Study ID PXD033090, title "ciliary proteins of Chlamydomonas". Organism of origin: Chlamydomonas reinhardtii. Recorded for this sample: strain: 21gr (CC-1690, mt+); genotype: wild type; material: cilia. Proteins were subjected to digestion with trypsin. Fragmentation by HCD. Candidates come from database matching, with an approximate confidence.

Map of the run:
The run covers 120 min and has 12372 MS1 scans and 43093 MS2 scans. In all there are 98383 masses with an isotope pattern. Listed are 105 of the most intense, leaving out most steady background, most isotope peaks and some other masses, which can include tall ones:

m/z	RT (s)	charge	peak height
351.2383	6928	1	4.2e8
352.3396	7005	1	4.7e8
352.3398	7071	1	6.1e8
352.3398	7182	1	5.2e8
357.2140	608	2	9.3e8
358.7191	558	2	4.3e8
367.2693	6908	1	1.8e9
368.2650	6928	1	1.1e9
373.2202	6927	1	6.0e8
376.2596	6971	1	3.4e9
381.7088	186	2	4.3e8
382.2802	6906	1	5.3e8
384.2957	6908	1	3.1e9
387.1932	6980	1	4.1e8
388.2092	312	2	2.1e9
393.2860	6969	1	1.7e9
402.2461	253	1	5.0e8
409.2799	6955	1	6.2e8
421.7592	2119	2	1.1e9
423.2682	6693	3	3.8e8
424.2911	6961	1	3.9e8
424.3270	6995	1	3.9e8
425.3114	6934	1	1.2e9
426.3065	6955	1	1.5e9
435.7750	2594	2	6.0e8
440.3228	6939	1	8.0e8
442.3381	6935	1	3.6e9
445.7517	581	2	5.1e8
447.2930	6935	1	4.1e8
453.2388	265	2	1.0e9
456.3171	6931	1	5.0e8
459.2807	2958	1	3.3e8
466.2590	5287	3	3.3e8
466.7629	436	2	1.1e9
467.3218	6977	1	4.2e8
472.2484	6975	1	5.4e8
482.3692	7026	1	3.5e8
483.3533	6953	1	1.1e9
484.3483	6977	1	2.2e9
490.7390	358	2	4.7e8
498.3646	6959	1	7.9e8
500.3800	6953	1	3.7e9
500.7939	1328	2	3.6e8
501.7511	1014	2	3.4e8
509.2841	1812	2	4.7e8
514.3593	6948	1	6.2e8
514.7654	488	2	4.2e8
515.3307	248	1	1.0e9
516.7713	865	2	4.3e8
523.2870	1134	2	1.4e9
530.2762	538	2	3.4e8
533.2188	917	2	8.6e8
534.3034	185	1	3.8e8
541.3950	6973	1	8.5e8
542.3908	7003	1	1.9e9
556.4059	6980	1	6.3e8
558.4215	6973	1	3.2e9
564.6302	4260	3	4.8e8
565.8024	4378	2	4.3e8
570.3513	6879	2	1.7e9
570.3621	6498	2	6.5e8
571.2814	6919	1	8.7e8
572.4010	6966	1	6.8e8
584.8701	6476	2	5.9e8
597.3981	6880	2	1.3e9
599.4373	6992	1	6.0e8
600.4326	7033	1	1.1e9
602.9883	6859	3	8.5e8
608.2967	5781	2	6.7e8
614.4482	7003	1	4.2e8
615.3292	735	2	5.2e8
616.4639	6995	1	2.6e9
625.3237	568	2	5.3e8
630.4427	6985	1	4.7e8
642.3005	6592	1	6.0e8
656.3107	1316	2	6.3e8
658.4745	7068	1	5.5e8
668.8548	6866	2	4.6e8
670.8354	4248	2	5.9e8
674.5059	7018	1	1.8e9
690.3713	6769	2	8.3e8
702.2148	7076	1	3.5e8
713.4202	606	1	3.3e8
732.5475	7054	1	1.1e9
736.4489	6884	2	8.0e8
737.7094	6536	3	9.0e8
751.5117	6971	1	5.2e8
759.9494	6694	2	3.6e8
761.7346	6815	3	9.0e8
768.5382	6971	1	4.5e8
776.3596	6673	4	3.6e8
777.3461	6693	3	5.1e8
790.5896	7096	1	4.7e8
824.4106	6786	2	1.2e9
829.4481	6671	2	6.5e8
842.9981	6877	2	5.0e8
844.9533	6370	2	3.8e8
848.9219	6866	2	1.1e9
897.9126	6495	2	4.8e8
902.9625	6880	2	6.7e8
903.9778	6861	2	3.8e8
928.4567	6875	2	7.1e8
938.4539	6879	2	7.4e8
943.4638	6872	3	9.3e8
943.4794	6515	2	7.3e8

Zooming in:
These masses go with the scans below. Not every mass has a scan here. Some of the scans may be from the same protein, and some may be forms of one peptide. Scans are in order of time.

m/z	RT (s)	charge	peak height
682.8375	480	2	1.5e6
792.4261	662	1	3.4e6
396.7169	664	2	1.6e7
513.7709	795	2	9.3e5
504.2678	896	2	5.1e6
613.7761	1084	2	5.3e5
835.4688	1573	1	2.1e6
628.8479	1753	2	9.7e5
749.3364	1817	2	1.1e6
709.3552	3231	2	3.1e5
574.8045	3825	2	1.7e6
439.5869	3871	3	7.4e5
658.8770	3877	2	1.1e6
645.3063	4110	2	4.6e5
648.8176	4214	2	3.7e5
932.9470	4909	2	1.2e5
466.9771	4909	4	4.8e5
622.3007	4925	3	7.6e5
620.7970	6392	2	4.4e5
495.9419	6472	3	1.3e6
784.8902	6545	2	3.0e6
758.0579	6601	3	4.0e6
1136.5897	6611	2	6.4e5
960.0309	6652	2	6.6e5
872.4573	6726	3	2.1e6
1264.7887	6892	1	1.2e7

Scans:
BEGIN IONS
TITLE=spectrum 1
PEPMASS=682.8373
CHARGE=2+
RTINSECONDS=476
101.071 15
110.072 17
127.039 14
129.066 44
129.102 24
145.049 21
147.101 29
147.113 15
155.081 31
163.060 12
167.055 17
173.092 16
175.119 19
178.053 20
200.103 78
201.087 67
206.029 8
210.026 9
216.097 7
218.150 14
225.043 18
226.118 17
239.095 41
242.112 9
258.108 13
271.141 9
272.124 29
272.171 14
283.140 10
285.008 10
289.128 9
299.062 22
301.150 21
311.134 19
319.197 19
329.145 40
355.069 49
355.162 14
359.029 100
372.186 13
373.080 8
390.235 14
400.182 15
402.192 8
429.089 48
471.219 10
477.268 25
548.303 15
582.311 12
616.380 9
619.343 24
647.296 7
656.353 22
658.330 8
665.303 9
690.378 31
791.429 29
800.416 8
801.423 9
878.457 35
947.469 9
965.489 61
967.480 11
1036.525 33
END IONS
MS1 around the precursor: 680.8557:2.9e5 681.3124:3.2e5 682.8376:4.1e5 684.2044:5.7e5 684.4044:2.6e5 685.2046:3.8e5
Peaks accounted for: 147.113 y1 +K; 218.150 y2 +A; 319.197 y3 +T; 390.235 y4 +A; 477.268 y5 +S; 548.303 y6 +A; 619.343 y7 +A; 690.378 y8 +A; 791.429 y9 +T; 878.457 y10 +S; 965.489 y11 +S; 1036.525 y12 +A; 129.066 b2 +GA; 200.103 b3 +A; 329.145 b4 +E; 400.182 b5 +A; 129.102 y1-H2O; 311.134 b4-H2O; 101.071 a2; 301.150 a4; 372.186 a5; 272.124 int(AAE)
Best hit: GAAEASSTAAASATAK
Probability correct: 99%
Not ruled out: none found
From: Protein kinase domain-containing protein (CHLRE_17g739250v5, A0A2K3CRL8)

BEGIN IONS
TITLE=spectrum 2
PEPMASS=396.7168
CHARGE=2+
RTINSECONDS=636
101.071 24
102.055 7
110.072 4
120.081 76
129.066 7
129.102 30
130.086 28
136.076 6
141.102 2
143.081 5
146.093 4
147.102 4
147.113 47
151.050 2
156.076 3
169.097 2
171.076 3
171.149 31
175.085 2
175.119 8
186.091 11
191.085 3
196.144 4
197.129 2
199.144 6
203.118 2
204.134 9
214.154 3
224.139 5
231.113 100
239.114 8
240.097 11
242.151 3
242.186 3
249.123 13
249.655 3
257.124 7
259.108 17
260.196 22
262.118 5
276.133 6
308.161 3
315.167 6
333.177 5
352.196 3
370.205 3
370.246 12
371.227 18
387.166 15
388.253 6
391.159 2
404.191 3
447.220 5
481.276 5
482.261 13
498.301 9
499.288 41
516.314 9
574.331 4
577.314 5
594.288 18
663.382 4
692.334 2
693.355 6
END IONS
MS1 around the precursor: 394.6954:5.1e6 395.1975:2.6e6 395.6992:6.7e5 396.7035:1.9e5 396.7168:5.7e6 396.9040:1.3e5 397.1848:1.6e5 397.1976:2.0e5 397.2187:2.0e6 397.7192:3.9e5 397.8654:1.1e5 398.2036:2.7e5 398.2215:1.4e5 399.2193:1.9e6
Peaks accounted for: 147.113 y1 +K; 204.134 y2 +G; 333.177 y3 +E; 447.220 y4 +N; 594.288 y5 +F; 693.355 y6 +V; 199.144 b2 +VV; 129.102 y1-H2O; 130.086 y1-NH3; 315.167 y3-H2O; 171.149 a2; 391.159 int(FNE); 102.055 imm E; 120.081 imm F
Best hit: VVFNEGK
Probability correct: 99%
Not ruled out: none found
From: Uncharacterized protein (CHLRE_07g342200v5, A8ITN7)

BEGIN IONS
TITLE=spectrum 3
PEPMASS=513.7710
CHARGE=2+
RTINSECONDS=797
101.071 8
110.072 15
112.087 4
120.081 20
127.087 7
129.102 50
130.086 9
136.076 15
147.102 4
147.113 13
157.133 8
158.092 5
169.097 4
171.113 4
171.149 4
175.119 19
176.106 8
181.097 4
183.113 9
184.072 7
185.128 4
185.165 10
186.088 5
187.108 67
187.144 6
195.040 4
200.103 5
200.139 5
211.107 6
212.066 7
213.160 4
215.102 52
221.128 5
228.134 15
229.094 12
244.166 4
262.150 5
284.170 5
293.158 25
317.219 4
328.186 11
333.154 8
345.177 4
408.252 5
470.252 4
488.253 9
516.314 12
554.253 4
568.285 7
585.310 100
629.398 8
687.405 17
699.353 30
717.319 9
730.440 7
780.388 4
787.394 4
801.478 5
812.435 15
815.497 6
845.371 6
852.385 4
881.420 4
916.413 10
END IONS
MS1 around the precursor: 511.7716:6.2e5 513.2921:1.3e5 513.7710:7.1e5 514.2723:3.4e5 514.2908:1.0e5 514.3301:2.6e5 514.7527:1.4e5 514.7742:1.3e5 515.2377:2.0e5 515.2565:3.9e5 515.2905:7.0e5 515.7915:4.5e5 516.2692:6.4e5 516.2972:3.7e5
Peaks accounted for: 175.119 y1 +R; 488.253 y4 +GQQ; 585.310 y5 +P; 293.158 y5^2; 699.353 y6 +N; 812.435 y7 +L; 215.102 b2 +DV; 328.186 b3 +L; 158.092 y1-NH3; 568.285 y5-NH3; 187.108 a2; 185.165 int(VL-CO); 186.088 int(GQ); 200.139 int(LN-CO); 213.160 int(VL); 228.134 int(LN); 101.071 imm Q; 112.087 imm R-NH3
Best hit: DVLNPGQQR
Probability correct: 99%
Not ruled out: none found
From: Uncharacterized protein (CHLRE_14g616700v5, A0A2K3CXM6)

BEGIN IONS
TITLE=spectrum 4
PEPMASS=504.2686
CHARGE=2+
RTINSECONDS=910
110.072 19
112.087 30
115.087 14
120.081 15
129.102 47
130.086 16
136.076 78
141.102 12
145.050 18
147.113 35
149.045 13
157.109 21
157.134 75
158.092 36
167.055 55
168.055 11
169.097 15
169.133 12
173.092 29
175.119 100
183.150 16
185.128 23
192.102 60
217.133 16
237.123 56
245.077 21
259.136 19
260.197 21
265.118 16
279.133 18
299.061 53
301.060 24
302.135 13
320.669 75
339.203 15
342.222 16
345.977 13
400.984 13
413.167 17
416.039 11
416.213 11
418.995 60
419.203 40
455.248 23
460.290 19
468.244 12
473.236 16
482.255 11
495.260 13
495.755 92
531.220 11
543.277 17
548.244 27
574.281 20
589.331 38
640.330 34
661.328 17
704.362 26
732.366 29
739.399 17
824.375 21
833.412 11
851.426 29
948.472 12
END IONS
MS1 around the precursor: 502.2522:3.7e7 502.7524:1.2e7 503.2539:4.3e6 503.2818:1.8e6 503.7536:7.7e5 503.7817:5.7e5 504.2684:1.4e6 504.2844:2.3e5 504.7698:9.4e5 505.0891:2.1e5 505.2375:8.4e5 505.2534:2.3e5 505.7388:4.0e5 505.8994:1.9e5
Peaks accounted for: 175.119 y1 +R; 460.290 y4 +LAT; 589.331 y5 +E; 704.362 y6 +D; 851.426 y7 +F; 419.203 b3 +RFD; 548.244 b4 +E; 661.328 b5 +L; 732.366 b6 +A; 833.412 b7 +T; 157.109 y1-H2O; 158.092 y1-NH3; 259.136 y2-NH3; 531.220 b4-NH3; 495.260 precursor-H2O^2; 495.755 precursor-NH3^2; 112.087 imm R-NH3; 120.081 imm F
Best hit: RFDELATR
Probability correct: 99%
Not ruled out: none found
From: Uncharacterized protein (CHLRE_07g342200v5, A8ITN7)

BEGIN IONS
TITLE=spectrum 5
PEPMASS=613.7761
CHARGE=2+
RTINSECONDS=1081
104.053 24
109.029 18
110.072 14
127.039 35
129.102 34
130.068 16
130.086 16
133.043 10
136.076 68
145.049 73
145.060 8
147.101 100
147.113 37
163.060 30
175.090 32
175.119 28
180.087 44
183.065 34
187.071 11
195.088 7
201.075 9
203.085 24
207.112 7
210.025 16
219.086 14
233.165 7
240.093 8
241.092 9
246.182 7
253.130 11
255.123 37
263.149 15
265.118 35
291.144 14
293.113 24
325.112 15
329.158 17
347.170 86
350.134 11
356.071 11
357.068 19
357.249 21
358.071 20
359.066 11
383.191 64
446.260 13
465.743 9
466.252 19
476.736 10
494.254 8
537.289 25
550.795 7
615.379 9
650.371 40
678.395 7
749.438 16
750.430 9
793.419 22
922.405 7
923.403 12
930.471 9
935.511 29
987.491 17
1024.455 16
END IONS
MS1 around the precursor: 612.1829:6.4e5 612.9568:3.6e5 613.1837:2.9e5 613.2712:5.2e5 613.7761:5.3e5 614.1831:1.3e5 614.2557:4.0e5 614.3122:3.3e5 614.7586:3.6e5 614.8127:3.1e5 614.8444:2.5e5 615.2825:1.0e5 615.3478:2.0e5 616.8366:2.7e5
Peaks accounted for: 147.113 y1 +K; 246.182 y2 +V; 446.260 y4 +EA; 922.405 y8; 203.085 b2 +MA; 129.102 y1-H2O; 130.086 y1-NH3; 175.090 a2; 104.053 imm M; 133.043 imm C(cam); 923.403 y8 M+1
Best hit: MATGC[Carbamidomethyl]C[Carbamidomethyl]VEAVK with an M+1 precursor
Probability correct: 80%
Not ruled out: none found
From: histone deacetylase (CHLRE_11g467706v5, A0A2K3D7S0), if the peptide is right

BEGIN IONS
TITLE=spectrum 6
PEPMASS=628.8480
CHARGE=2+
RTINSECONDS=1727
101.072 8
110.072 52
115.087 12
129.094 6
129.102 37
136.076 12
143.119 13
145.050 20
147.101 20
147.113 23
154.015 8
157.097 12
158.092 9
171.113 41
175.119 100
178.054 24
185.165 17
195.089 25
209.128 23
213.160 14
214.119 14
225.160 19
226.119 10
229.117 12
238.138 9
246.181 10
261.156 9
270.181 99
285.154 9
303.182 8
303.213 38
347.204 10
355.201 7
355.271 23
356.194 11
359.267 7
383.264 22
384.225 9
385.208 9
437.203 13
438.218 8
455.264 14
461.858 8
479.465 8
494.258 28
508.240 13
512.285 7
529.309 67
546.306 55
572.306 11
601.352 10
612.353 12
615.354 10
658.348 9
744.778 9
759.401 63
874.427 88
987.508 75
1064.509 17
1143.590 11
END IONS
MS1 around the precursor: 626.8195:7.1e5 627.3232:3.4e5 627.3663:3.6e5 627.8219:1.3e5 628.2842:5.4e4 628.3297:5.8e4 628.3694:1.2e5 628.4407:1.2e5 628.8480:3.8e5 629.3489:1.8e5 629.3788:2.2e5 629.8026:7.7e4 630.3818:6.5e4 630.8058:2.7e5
Peaks accounted for: 175.119 y1 +R; 303.213 y2 +K; 529.309 y4 +PE; 658.348 y5 +E; 759.401 y6 +T; 874.427 y7 +D; 987.508 y8 +L; 494.258 y8^2; 1143.590 y10 +GV; 572.306 y10^2; 171.113 b2 +LG; 270.181 b3 +V; 383.264 b4 +L; 158.092 y1-NH3; 512.285 y4-NH3; 143.119 a2; 355.271 a4; 129.102 int(GV-CO); 157.097 int(GV); 185.165 int(VL-CO); 213.160 int(VL); 229.117 int(LD); 385.208 int(GVLD)
Best hit: LGVLDTEPEKR
Probability correct: 99%
Not ruled out: none found
From: Protein kinase domain-containing protein (CHLRE_17g739250v5, A0A2K3CRL8)

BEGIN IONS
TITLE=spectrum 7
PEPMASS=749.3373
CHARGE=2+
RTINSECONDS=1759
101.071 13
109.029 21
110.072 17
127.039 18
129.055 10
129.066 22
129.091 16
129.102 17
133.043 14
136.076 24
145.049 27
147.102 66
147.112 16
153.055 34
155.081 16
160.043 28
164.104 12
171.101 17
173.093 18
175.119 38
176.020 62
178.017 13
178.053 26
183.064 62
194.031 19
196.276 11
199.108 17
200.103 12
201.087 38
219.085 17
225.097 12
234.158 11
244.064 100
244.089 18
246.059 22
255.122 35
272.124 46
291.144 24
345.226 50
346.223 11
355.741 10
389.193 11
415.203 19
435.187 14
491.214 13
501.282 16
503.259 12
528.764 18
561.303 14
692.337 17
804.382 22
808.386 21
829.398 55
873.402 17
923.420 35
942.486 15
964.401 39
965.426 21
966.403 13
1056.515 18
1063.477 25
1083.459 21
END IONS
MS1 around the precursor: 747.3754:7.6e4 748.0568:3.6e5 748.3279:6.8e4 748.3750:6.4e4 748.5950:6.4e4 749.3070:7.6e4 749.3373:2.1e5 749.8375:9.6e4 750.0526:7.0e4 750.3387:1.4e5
Peaks accounted for: 175.119 y1 +R; 501.282 y5; 804.382 y8 +SDT; 964.401 y9 +C[Carbamidomethyl]; 1063.477 y10 +V; 272.124 b3 +GDV; 435.187 b4 +Y; 133.043 imm C(cam); 136.076 imm Y
Best hit: GDVYVC[Carbamidomethyl]SDTPSAAR
Probability correct: 90%
Not ruled out: none found
From: histone deacetylase (CHLRE_11g467706v5, A0A2K3D7S0)
Probable co-eluting peptide: GAANENIHMTDGIR (2+), giving 129.066 b2; 200.103 b3; 345.226 y3; 692.337 y6; 829.398 y7; 942.486 y8

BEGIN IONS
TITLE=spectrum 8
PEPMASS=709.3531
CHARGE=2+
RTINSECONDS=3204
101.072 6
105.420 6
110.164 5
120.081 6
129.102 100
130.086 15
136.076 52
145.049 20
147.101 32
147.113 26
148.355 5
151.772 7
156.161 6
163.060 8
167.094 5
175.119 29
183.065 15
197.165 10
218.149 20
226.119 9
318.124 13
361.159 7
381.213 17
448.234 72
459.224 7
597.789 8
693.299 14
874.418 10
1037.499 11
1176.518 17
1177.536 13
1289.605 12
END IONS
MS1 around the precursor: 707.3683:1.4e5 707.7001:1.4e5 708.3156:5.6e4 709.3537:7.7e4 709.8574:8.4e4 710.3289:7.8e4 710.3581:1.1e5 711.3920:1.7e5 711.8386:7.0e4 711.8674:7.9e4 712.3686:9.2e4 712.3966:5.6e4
Peaks accounted for: 147.113 y1 +K; 218.149 y2 +A; 381.213 y3 +Y; 1176.518 y9; 1289.605 y10 +L; 1037.499 b8; 129.102 y1-H2O; 130.086 y1-NH3; 136.076 imm Y
Best hit: KLETDTWYYAK
Probability correct: 99%
Not ruled out: none found
From: Uncharacterized protein (CHLRE_07g342200v5, A8ITN7)

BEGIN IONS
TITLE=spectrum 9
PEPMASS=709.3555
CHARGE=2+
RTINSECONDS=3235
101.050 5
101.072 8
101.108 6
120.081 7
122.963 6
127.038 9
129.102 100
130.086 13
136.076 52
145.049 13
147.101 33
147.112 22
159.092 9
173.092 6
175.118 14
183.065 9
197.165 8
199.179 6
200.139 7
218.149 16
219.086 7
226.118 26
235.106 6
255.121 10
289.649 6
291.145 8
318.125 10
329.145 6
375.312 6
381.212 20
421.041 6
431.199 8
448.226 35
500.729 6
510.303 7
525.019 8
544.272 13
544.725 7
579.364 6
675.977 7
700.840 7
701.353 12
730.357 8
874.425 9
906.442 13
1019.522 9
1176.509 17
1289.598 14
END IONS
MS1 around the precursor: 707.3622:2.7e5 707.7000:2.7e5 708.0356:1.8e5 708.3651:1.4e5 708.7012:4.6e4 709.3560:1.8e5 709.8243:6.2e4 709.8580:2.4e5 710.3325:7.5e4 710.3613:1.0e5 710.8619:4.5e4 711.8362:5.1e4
The same precursor as scan 8. Shared peaks include that scan's y1, y2, y3, y9 and y10.
Peaks accounted for: 147.112 y1 +K; 218.149 y2 +A; 381.212 y3 +Y; 544.272 y4 +Y; 730.357 y5 +W; 1176.509 y9; 1289.598 y10 +L; 874.425 b7; 129.102 y1-H2O; 130.086 y1-NH3; 200.139 y2-H2O; 101.108 a1; 700.840 precursor-NH3^2; 136.076 imm Y; 159.092 imm W
Best hit: KLETDTWYYAK
Probability correct: 99%
Not ruled out: none found
From: Uncharacterized protein (CHLRE_07g342200v5, A8ITN7)

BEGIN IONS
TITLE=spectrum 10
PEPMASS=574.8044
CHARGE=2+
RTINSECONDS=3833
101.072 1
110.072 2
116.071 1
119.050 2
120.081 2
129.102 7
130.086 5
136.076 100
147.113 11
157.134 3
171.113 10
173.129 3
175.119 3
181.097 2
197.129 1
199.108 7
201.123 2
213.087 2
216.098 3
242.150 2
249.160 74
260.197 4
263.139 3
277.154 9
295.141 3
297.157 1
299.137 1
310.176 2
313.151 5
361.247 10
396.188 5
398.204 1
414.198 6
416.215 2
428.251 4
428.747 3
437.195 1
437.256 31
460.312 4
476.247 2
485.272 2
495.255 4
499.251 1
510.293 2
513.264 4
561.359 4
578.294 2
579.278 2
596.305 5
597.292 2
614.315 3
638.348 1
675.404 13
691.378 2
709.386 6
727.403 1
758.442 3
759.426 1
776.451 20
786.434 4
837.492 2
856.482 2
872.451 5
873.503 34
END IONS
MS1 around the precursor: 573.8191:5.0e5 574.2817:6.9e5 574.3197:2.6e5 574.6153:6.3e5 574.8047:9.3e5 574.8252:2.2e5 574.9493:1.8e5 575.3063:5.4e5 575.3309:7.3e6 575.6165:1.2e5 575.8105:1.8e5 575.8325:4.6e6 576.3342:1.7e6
Peaks accounted for: 147.113 y1 +K; 310.176 y2 +Y; 510.293 y4 +SL; 638.348 y5 +Q; 709.386 y6 +A; 872.451 y7 +Y; 277.154 b2 +LY; 129.102 y1-H2O; 130.086 y1-NH3; 691.378 y6-H2O; 249.160 a2; 173.129 int(SL-CO); 201.123 int(SL); 216.098 int(QS); 101.072 imm Q; 136.076 imm Y
Best hit: LYYAQSLYK
Probability correct: 99%
Not ruled out: none found
From: Uncharacterized protein (CHLRE_07g342200v5, A8ITN7)

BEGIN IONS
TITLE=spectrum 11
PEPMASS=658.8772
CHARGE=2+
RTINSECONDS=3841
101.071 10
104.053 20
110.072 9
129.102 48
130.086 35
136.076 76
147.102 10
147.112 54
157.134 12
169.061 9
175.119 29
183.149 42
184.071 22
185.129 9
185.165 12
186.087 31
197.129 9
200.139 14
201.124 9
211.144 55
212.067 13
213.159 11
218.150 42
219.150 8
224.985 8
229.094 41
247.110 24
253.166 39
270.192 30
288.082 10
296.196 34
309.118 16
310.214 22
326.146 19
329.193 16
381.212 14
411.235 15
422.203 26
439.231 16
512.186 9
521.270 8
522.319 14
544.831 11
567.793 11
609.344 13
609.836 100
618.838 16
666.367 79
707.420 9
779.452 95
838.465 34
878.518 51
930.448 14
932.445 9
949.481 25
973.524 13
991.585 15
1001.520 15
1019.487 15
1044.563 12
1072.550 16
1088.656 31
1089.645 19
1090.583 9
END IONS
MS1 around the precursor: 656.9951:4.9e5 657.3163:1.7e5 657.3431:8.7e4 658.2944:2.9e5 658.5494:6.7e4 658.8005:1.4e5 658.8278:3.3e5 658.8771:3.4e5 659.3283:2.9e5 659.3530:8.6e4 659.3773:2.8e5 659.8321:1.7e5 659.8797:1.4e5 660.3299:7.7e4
Peaks accounted for: 175.119 y1 +R; 522.319 y4 +PHI; 609.344 y5 +S; 666.367 y6 +G; 779.452 y7 +L; 878.518 y8 +V; 1088.656 y10 +PL; 544.831 y10^2; 229.094 b2 +NN; 326.146 b3 +P; 439.231 b4 +L; 270.192 y2-H2O; 212.067 b2-NH3; 309.118 b3-NH3; 422.203 b4-NH3; 521.270 b5-NH3; 411.235 a4; 310.214 int(PLV); 110.072 imm H
Best hit: NNPLVLGSPHIR
Probability correct: 99%
Not ruled out: none found
From: Protein kinase domain-containing protein (CHLRE_17g739250v5, A0A2K3CRL8)

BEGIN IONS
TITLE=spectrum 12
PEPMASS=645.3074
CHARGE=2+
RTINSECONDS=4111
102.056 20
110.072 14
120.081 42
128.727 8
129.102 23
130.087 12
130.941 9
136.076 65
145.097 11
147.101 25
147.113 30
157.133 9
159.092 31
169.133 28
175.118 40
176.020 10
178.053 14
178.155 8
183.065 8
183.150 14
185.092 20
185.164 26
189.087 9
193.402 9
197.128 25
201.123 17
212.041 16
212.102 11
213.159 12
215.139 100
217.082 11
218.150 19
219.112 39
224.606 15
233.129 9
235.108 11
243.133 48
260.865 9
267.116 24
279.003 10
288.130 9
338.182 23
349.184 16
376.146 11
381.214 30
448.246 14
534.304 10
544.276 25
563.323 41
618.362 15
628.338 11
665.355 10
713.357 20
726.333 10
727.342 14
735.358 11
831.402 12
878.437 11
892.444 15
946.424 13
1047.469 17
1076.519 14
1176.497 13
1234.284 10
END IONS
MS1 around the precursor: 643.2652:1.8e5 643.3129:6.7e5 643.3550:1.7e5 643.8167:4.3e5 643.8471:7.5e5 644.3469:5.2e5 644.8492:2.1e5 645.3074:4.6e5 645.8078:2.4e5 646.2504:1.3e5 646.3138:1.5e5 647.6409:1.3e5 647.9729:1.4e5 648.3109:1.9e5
Relative to scan 8, the neutral mass is about 128.09 Da lighter. Shared peaks include that scan's y1, y2 and y3.
Peaks accounted for: 147.113 y1 +K; 218.150 y2 +A; 381.214 y3 +Y; 544.276 y4 +Y; 831.402 y6 +TW; 946.424 y7 +D; 1047.469 y8 +T; 243.133 b2 +LE; 129.102 y1-H2O; 130.087 y1-NH3; 201.123 y2-NH3; 215.139 a2; 102.056 imm E; 136.076 imm Y; 159.092 imm W
Best hit: LETDTWYYAK
Probability correct: 99%
Not ruled out: none found
From: Uncharacterized protein (CHLRE_07g342200v5, A8ITN7)

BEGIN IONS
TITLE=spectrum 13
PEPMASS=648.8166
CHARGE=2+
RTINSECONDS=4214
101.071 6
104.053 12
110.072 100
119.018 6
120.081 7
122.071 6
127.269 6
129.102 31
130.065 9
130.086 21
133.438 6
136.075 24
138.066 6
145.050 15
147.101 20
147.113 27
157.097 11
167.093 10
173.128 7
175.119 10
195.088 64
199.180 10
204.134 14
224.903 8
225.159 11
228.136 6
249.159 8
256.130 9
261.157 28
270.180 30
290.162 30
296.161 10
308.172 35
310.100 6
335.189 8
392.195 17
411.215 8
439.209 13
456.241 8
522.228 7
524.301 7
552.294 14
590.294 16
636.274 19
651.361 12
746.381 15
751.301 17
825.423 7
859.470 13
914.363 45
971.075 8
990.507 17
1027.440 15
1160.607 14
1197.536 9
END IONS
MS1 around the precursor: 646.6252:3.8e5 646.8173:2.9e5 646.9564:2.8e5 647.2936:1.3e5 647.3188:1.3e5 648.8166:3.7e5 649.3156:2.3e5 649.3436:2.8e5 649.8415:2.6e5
Peaks accounted for: 175.119 y1 +R; 522.228 y4 +SME; 636.274 y5 +N; 751.301 y6 +D; 914.363 y7 +Y; 1027.440 y8 +L; 1197.536 y10 +GL; 157.097 b2 +VG; 270.180 b3 +L; 129.102 a2; 104.053 imm M; 136.075 imm Y
Best hit: VGLLYDNSMER
Probability correct: 99%
Not ruled out: none found
From: histone deacetylase (CHLRE_11g467706v5, A0A2K3D7S0)
Probable co-eluting peptide: HGLMLVGPTMGGK (2+), giving 147.113 y1; 195.088 b2; 204.134 y2; 261.157 y3; 308.172 b3; 392.195 y4; 439.209 b4; 552.294 b5; 590.294 y6; 651.361 b6; 746.381 y8; 859.470 y9; 990.507 y10; 1160.607 y12

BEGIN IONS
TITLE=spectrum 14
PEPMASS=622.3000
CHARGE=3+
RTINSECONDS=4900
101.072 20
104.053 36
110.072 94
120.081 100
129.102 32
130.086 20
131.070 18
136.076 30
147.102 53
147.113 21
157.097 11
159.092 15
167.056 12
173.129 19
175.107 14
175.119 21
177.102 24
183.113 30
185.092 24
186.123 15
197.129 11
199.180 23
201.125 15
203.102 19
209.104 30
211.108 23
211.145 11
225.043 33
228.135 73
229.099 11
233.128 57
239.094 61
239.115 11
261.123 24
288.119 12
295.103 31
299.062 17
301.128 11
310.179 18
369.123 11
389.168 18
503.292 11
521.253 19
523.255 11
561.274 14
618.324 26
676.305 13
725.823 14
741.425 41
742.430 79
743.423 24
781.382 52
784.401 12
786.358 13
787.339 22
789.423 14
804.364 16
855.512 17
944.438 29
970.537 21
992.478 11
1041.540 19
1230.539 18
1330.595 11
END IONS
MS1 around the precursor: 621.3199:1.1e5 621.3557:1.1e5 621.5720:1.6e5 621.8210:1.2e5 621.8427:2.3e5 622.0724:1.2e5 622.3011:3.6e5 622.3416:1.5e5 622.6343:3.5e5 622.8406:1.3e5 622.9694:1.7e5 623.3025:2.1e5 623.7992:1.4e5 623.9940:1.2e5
Peaks accounted for: 147.113 y1 +K; 310.179 y2 +Y; 561.274 y4 +NH; 676.305 y5 +D; 804.364 y6 +Q; 1330.595 y10; 228.135 b2 +LN; 129.102 y1-H2O; 130.086 y1-NH3; 786.358 y6-H2O; 787.339 y6-NH3; 725.823 y11-NH3^2; 211.108 b2-NH3; 101.072 imm Q; 104.053 imm M; 110.072 imm H; 120.081 imm F; 136.076 imm Y
Best hit: LNVAHTFFMQDNHYK
Probability correct: 99%
Not ruled out: none found
From: Uncharacterized protein (CHLRE_07g342200v5, A8ITN7)

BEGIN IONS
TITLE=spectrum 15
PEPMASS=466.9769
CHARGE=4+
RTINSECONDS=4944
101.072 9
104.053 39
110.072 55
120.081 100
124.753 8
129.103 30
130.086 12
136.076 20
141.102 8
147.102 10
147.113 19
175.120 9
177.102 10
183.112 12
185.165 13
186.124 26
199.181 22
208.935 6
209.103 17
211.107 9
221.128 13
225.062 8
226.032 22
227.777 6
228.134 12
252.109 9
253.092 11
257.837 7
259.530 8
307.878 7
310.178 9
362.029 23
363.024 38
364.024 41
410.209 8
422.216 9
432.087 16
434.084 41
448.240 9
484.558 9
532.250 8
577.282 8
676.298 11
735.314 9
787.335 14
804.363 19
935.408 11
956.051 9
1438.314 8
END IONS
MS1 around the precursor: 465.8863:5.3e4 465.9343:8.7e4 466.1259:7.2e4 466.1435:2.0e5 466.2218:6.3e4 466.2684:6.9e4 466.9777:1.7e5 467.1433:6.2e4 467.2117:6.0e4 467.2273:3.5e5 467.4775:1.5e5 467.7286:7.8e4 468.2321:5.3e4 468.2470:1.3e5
The same neutral mass as scan 14, in a different charge state. Shared peaks include scan 14's b2, y1, y2, y5 and y6.
Peaks accounted for: 147.113 y1 +K; 310.178 y2 +Y; 676.298 y5 +DNH; 804.363 y6 +Q; 935.408 y7 +M; 228.134 b2 +LN; 129.103 y1-H2O; 130.086 y1-NH3; 787.335 y6-NH3; 211.107 b2-NH3; 422.216 int(NVAH); 101.072 imm Q; 104.053 imm M; 110.072 imm H; 120.081 imm F; 136.076 imm Y
Best hit: LNVAHTFFMQDNHYK
Probability correct: 90%
Not ruled out: none found
From: Uncharacterized protein (CHLRE_07g342200v5, A8ITN7)

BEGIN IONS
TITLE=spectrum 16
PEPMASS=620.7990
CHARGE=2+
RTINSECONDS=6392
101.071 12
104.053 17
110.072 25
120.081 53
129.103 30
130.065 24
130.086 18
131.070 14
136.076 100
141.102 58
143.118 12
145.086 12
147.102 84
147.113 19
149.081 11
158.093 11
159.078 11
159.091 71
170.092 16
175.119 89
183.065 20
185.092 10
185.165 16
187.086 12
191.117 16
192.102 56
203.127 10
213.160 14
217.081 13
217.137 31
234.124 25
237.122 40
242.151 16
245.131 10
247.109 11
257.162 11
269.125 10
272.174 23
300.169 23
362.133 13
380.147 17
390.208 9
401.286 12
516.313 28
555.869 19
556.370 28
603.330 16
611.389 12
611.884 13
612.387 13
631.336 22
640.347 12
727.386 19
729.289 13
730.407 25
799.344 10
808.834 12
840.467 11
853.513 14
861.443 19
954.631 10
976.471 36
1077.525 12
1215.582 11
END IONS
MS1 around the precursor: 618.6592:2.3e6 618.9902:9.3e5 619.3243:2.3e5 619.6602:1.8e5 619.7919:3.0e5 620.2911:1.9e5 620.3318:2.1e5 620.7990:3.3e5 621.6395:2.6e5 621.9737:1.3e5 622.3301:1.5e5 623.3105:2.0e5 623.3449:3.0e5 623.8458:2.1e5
Peaks accounted for: 175.119 y1 +R; 401.286 y3 +LI; 516.313 y4 +D; 631.336 y5 +D; 730.407 y6 +V; 861.443 y7 +M; 976.471 y8 +D; 1077.525 y9 +T; 380.147 b3 +YTD; 158.093 y1-NH3; 247.109 b2-H2O; 362.133 b3-H2O; 237.122 a2; 104.053 imm M; 136.076 imm Y
Best hit: YTDMVDDLIR
Probability correct: 99%
Not ruled out: none found
From: BRO1 domain-containing protein (CHLRE_01g004350v5, A0A2K3E4X9)

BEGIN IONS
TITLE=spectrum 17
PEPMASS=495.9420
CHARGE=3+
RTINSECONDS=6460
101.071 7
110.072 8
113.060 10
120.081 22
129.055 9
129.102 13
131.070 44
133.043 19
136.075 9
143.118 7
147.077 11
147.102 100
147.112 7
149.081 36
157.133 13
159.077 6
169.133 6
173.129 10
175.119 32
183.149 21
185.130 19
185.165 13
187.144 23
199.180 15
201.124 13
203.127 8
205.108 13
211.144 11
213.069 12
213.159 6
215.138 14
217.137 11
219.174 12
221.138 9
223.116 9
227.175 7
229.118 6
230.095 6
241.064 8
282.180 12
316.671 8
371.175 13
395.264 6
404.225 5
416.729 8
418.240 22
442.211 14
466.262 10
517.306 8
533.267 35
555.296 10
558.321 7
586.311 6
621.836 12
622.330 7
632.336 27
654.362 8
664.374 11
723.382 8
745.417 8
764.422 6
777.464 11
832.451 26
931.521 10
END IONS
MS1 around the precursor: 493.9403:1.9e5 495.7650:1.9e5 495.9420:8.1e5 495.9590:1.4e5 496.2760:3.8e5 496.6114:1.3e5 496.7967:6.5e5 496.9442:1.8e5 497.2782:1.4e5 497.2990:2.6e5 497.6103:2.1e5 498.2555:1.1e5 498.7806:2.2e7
Peaks accounted for: 175.119 y1 +R; 418.240 y3 +KD; 533.267 y4 +D; 632.336 y5 +V; 316.671 y5^2; 745.417 y6 +L; 832.451 y7 +S; 416.729 y7^2; 931.521 y8 +V; 466.262 y8^2; 558.321 y10^2 +AL; 371.175 b3 +C[Carbamidomethyl]PI; 442.211 b4 +A; 555.296 b5 +L; 654.362 b6 +V; 723.382 b7-H2O; 133.043 a1; 230.095 a2; 282.180 int(PIA); 395.264 int(PIAL)
Best hit: C[Carbamidomethyl]PIALVSLVDKDR
Probability correct: 99%
Not ruled out: none found
From: Protein kinase domain-containing protein (CHLRE_17g739250v5, A0A2K3CRL8)

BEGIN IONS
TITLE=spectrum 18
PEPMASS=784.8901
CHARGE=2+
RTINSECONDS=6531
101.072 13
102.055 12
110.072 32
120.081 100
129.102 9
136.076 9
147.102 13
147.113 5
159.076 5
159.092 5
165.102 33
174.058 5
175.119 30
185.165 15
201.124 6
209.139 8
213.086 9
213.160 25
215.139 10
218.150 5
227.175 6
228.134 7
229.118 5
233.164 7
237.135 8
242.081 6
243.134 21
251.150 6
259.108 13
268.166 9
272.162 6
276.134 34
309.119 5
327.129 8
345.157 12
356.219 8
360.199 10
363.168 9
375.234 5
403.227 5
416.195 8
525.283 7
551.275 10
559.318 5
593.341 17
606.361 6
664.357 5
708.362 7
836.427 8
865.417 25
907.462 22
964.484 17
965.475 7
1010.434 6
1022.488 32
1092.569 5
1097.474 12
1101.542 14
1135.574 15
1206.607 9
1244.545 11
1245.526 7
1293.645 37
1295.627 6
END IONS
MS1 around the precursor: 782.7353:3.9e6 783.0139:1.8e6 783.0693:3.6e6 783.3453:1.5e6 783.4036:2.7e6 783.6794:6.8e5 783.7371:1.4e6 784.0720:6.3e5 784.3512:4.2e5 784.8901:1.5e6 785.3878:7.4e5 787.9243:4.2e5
Peaks accounted for: 175.119 y1 +R; 375.234 y3 +SI; 593.341 y5 +AF; 708.362 y6 +D; 836.427 y7 +Q; 907.462 y8 +A; 1022.488 y9 +D; 1135.574 y10 +I; 1206.607 y11 +A; 1293.645 y12 +S; 276.134 b2 +FQ; 363.168 b3 +S; 259.108 b2-NH3; 345.157 b3-H2O; 416.195 b4-H2O; 159.076 int(SA); 201.124 int(SI); 229.118 int(ID); 272.162 int(SAI); 101.072 imm Q; 120.081 imm F
Best hit: FQSAIDAQDAFSIR
Probability correct: 99%
Not ruled out: none found
From: Protein kinase domain-containing protein (CHLRE_17g739250v5, A0A2K3CRL8)

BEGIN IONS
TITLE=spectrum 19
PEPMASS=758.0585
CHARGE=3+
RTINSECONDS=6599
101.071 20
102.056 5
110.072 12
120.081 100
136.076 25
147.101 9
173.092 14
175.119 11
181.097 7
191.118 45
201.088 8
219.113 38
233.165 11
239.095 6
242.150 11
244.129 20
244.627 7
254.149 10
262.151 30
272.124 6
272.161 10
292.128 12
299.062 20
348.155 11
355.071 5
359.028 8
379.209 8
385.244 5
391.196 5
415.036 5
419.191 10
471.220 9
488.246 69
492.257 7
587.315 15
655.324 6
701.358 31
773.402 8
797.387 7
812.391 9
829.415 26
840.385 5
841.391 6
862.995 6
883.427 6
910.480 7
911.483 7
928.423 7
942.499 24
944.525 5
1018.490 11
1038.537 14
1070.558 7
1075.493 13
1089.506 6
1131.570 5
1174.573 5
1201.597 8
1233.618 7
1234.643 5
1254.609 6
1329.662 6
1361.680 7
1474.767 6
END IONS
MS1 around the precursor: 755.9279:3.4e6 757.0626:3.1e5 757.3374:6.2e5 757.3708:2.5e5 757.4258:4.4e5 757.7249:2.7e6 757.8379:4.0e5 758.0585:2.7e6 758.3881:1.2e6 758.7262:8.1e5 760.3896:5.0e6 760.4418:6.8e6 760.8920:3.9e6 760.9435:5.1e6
Peaks accounted for: 175.119 y1 +R; 262.151 y2 +S; 391.196 y3 +E; 488.246 y4 +P; 244.627 y4^2; 587.315 y5 +V; 701.358 y6 +N; 829.415 y7 +Q; 942.499 y8 +L; 1070.558 y9 +Q; 1233.618 y10 +Y; 1361.680 y11 +Q; 1474.767 y12 +L; 219.113 b2 +FA; 348.155 b3 +E; 419.191 b4 +A; 797.387 b7 +IQH; 910.480 b8 +L; 1038.537 b9 +Q; 1201.597 b10 +Y; 1329.662 b11 +Q; 471.220 y4-NH3; 812.391 y7-NH3; 191.118 a2; 173.092 int(AE-CO); 201.088 int(AE); 242.150 int(IQ); 272.124 int(AEA); 292.128 int(QY); 379.209 int(IQH); 101.071 imm Q; 102.056 imm E; 110.072 imm H; 120.081 imm F; 136.076 imm Y; 911.483 b8 M+1
Best hit: FAEAIQHLQYQLQNVPESR with an M+1 precursor
Probability correct: 99%
Not ruled out: none found
From: Uncharacterized protein (CHLRE_07g342200v5, A8ITN7)

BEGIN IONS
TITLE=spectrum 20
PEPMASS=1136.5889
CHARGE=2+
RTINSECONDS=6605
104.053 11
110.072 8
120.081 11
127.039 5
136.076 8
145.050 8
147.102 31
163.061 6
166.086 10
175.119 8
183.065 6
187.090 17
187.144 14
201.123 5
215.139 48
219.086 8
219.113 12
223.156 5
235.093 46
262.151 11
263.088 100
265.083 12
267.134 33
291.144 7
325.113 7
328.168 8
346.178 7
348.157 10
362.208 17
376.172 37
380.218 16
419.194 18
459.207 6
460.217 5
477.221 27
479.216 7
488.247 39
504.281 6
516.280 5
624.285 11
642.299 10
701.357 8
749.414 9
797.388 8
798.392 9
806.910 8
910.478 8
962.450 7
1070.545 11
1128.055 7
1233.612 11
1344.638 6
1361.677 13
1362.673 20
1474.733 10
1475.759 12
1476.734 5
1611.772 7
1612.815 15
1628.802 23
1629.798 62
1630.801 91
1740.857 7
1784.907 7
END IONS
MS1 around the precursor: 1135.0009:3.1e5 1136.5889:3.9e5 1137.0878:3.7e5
Peaks accounted for: 175.119 y1 +R; 262.151 y2 +S; 488.247 y4 +PE; 701.357 y6 +NV; 1070.545 y9 +QLQ; 1233.612 y10 +Y; 1362.673 y11 +Q[Deamidated]; 1475.759 y12 +L; 1612.815 y13 +H; 806.910 y13^2; 1740.857 y14 +Q; 219.113 b2 +FA; 348.157 b3 +E; 419.194 b4 +A; 797.388 b7 +IQH; 910.478 b8 +L; 1784.907 b15; 1344.638 y11-H2O; 798.392 y13-NH3^2; 1128.055 precursor-NH3^2; 110.072 imm H; 120.081 imm F; 136.076 imm Y
Best hit: FAEAIQHLQ[Deamidated]YQLQNVPESR
Probability correct: 85%
Not ruled out: none found
From: Uncharacterized protein (CHLRE_07g342200v5, A8ITN7)

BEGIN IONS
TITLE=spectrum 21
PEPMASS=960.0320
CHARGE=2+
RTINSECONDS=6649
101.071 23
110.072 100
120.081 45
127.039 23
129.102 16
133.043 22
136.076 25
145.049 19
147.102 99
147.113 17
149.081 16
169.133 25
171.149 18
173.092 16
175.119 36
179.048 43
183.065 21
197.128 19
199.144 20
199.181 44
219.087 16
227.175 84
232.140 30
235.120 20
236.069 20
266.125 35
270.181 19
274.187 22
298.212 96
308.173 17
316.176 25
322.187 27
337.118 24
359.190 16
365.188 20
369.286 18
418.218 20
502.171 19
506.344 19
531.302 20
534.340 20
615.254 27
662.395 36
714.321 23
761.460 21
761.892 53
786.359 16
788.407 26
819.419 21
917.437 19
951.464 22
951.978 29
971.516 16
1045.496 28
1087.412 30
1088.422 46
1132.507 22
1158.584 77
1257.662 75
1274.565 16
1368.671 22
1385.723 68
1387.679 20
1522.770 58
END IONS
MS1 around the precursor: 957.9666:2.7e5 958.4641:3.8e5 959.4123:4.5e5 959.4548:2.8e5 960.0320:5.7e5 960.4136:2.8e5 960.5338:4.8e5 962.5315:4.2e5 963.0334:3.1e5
Peaks accounted for: 175.119 y1 +R; 232.140 y2 +G; 418.218 y3 +W; 531.302 y4 +L; 788.407 y6 +QE; 917.437 y7 +E; 1045.496 y8 +Q; 1158.584 y9 +L; 1257.662 y10 +V; 1385.723 y11 +Q; 1522.770 y12 +H; 761.892 y12^2; 227.175 b2 +II; 298.212 b3 +A; 534.340 b5 +VH; 662.395 b6 +Q; 761.460 b7 +V; 1368.671 y11-NH3; 199.181 a2; 506.344 a5; 266.125 int(HQ); 308.173 int(AVH); 101.071 imm Q; 110.072 imm H
Best hit: IIAVHQVLQEQELWGR
Probability correct: 99%
Not ruled out: none found
From: histone deacetylase (CHLRE_11g467706v5, A0A2K3D7S0)

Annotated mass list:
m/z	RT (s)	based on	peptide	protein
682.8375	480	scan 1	GAAEASSTAAASATAK	Protein kinase domain-containing protein (A0A2K3CRL8)
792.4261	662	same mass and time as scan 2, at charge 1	VVFNEGK	Uncharacterized protein (A8ITN7)
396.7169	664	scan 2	VVFNEGK	Uncharacterized protein (A8ITN7)
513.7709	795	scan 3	DVLNPGQQR	Uncharacterized protein (A0A2K3CXM6)
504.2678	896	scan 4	RFDELATR	Uncharacterized protein (A8ITN7)
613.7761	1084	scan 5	MATGC[Carbamidomethyl]C[Carbamidomethyl]VEAVK with an M+1 precursor (uncertain)	histone deacetylase (A0A2K3D7S0), if the peptide is right
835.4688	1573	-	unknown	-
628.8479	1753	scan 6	LGVLDTEPEKR	Protein kinase domain-containing protein (A0A2K3CRL8)
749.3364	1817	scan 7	GDVYVC[Carbamidomethyl]SDTPSAAR	histone deacetylase (A0A2K3D7S0)
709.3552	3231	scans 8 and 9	KLETDTWYYAK	Uncharacterized protein (A8ITN7)
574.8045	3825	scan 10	LYYAQSLYK	Uncharacterized protein (A8ITN7)
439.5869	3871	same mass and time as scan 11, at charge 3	NNPLVLGSPHIR	Protein kinase domain-containing protein (A0A2K3CRL8)
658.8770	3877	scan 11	NNPLVLGSPHIR	Protein kinase domain-containing protein (A0A2K3CRL8)
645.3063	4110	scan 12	LETDTWYYAK	Uncharacterized protein (A8ITN7)
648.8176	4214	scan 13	VGLLYDNSMER	histone deacetylase (A0A2K3D7S0)
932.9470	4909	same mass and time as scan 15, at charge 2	LNVAHTFFMQDNHYK	Uncharacterized protein (A8ITN7)
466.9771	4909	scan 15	LNVAHTFFMQDNHYK	Uncharacterized protein (A8ITN7)
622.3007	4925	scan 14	LNVAHTFFMQDNHYK	Uncharacterized protein (A8ITN7)
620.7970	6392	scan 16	YTDMVDDLIR	BRO1 domain-containing protein (A0A2K3E4X9)
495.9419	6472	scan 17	C[Carbamidomethyl]PIALVSLVDKDR	Protein kinase domain-containing protein (A0A2K3CRL8)
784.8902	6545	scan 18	FQSAIDAQDAFSIR	Protein kinase domain-containing protein (A0A2K3CRL8)
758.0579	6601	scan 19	FAEAIQHLQYQLQNVPESR with an M+1 precursor	Uncharacterized protein (A8ITN7)
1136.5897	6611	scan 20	FAEAIQHLQ[Deamidated]YQLQNVPESR	Uncharacterized protein (A8ITN7)
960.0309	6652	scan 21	IIAVHQVLQEQELWGR	histone deacetylase (A0A2K3D7S0)
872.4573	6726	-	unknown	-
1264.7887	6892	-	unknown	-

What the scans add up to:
- Scans 1, 6, 11, 17 and 18: 5 peptides of Protein kinase domain-containing protein (CHLRE_17g739250v5, A0A2K3CRL8). These scans cover residues 13-28, 90-100, 114-126, 172-183 and 317-330 of its 742 residues.
- Scans 2, 4, 8, 9, 10, 12, 14, 15, 19 and 20: 7 peptides of Uncharacterized protein (CHLRE_07g342200v5, A8ITN7). These scans cover residues 29-47, 85-93, 369-376, 453-467, 568-578 and 619-625 of its 647 residues.
- Scans 7, 13 and 21: 3 peptides of histone deacetylase (CHLRE_11g467706v5, A0A2K3D7S0). These scans cover residues 141-151, 164-179 and 236-249 of its 818 residues. Scan 5 may belong here too.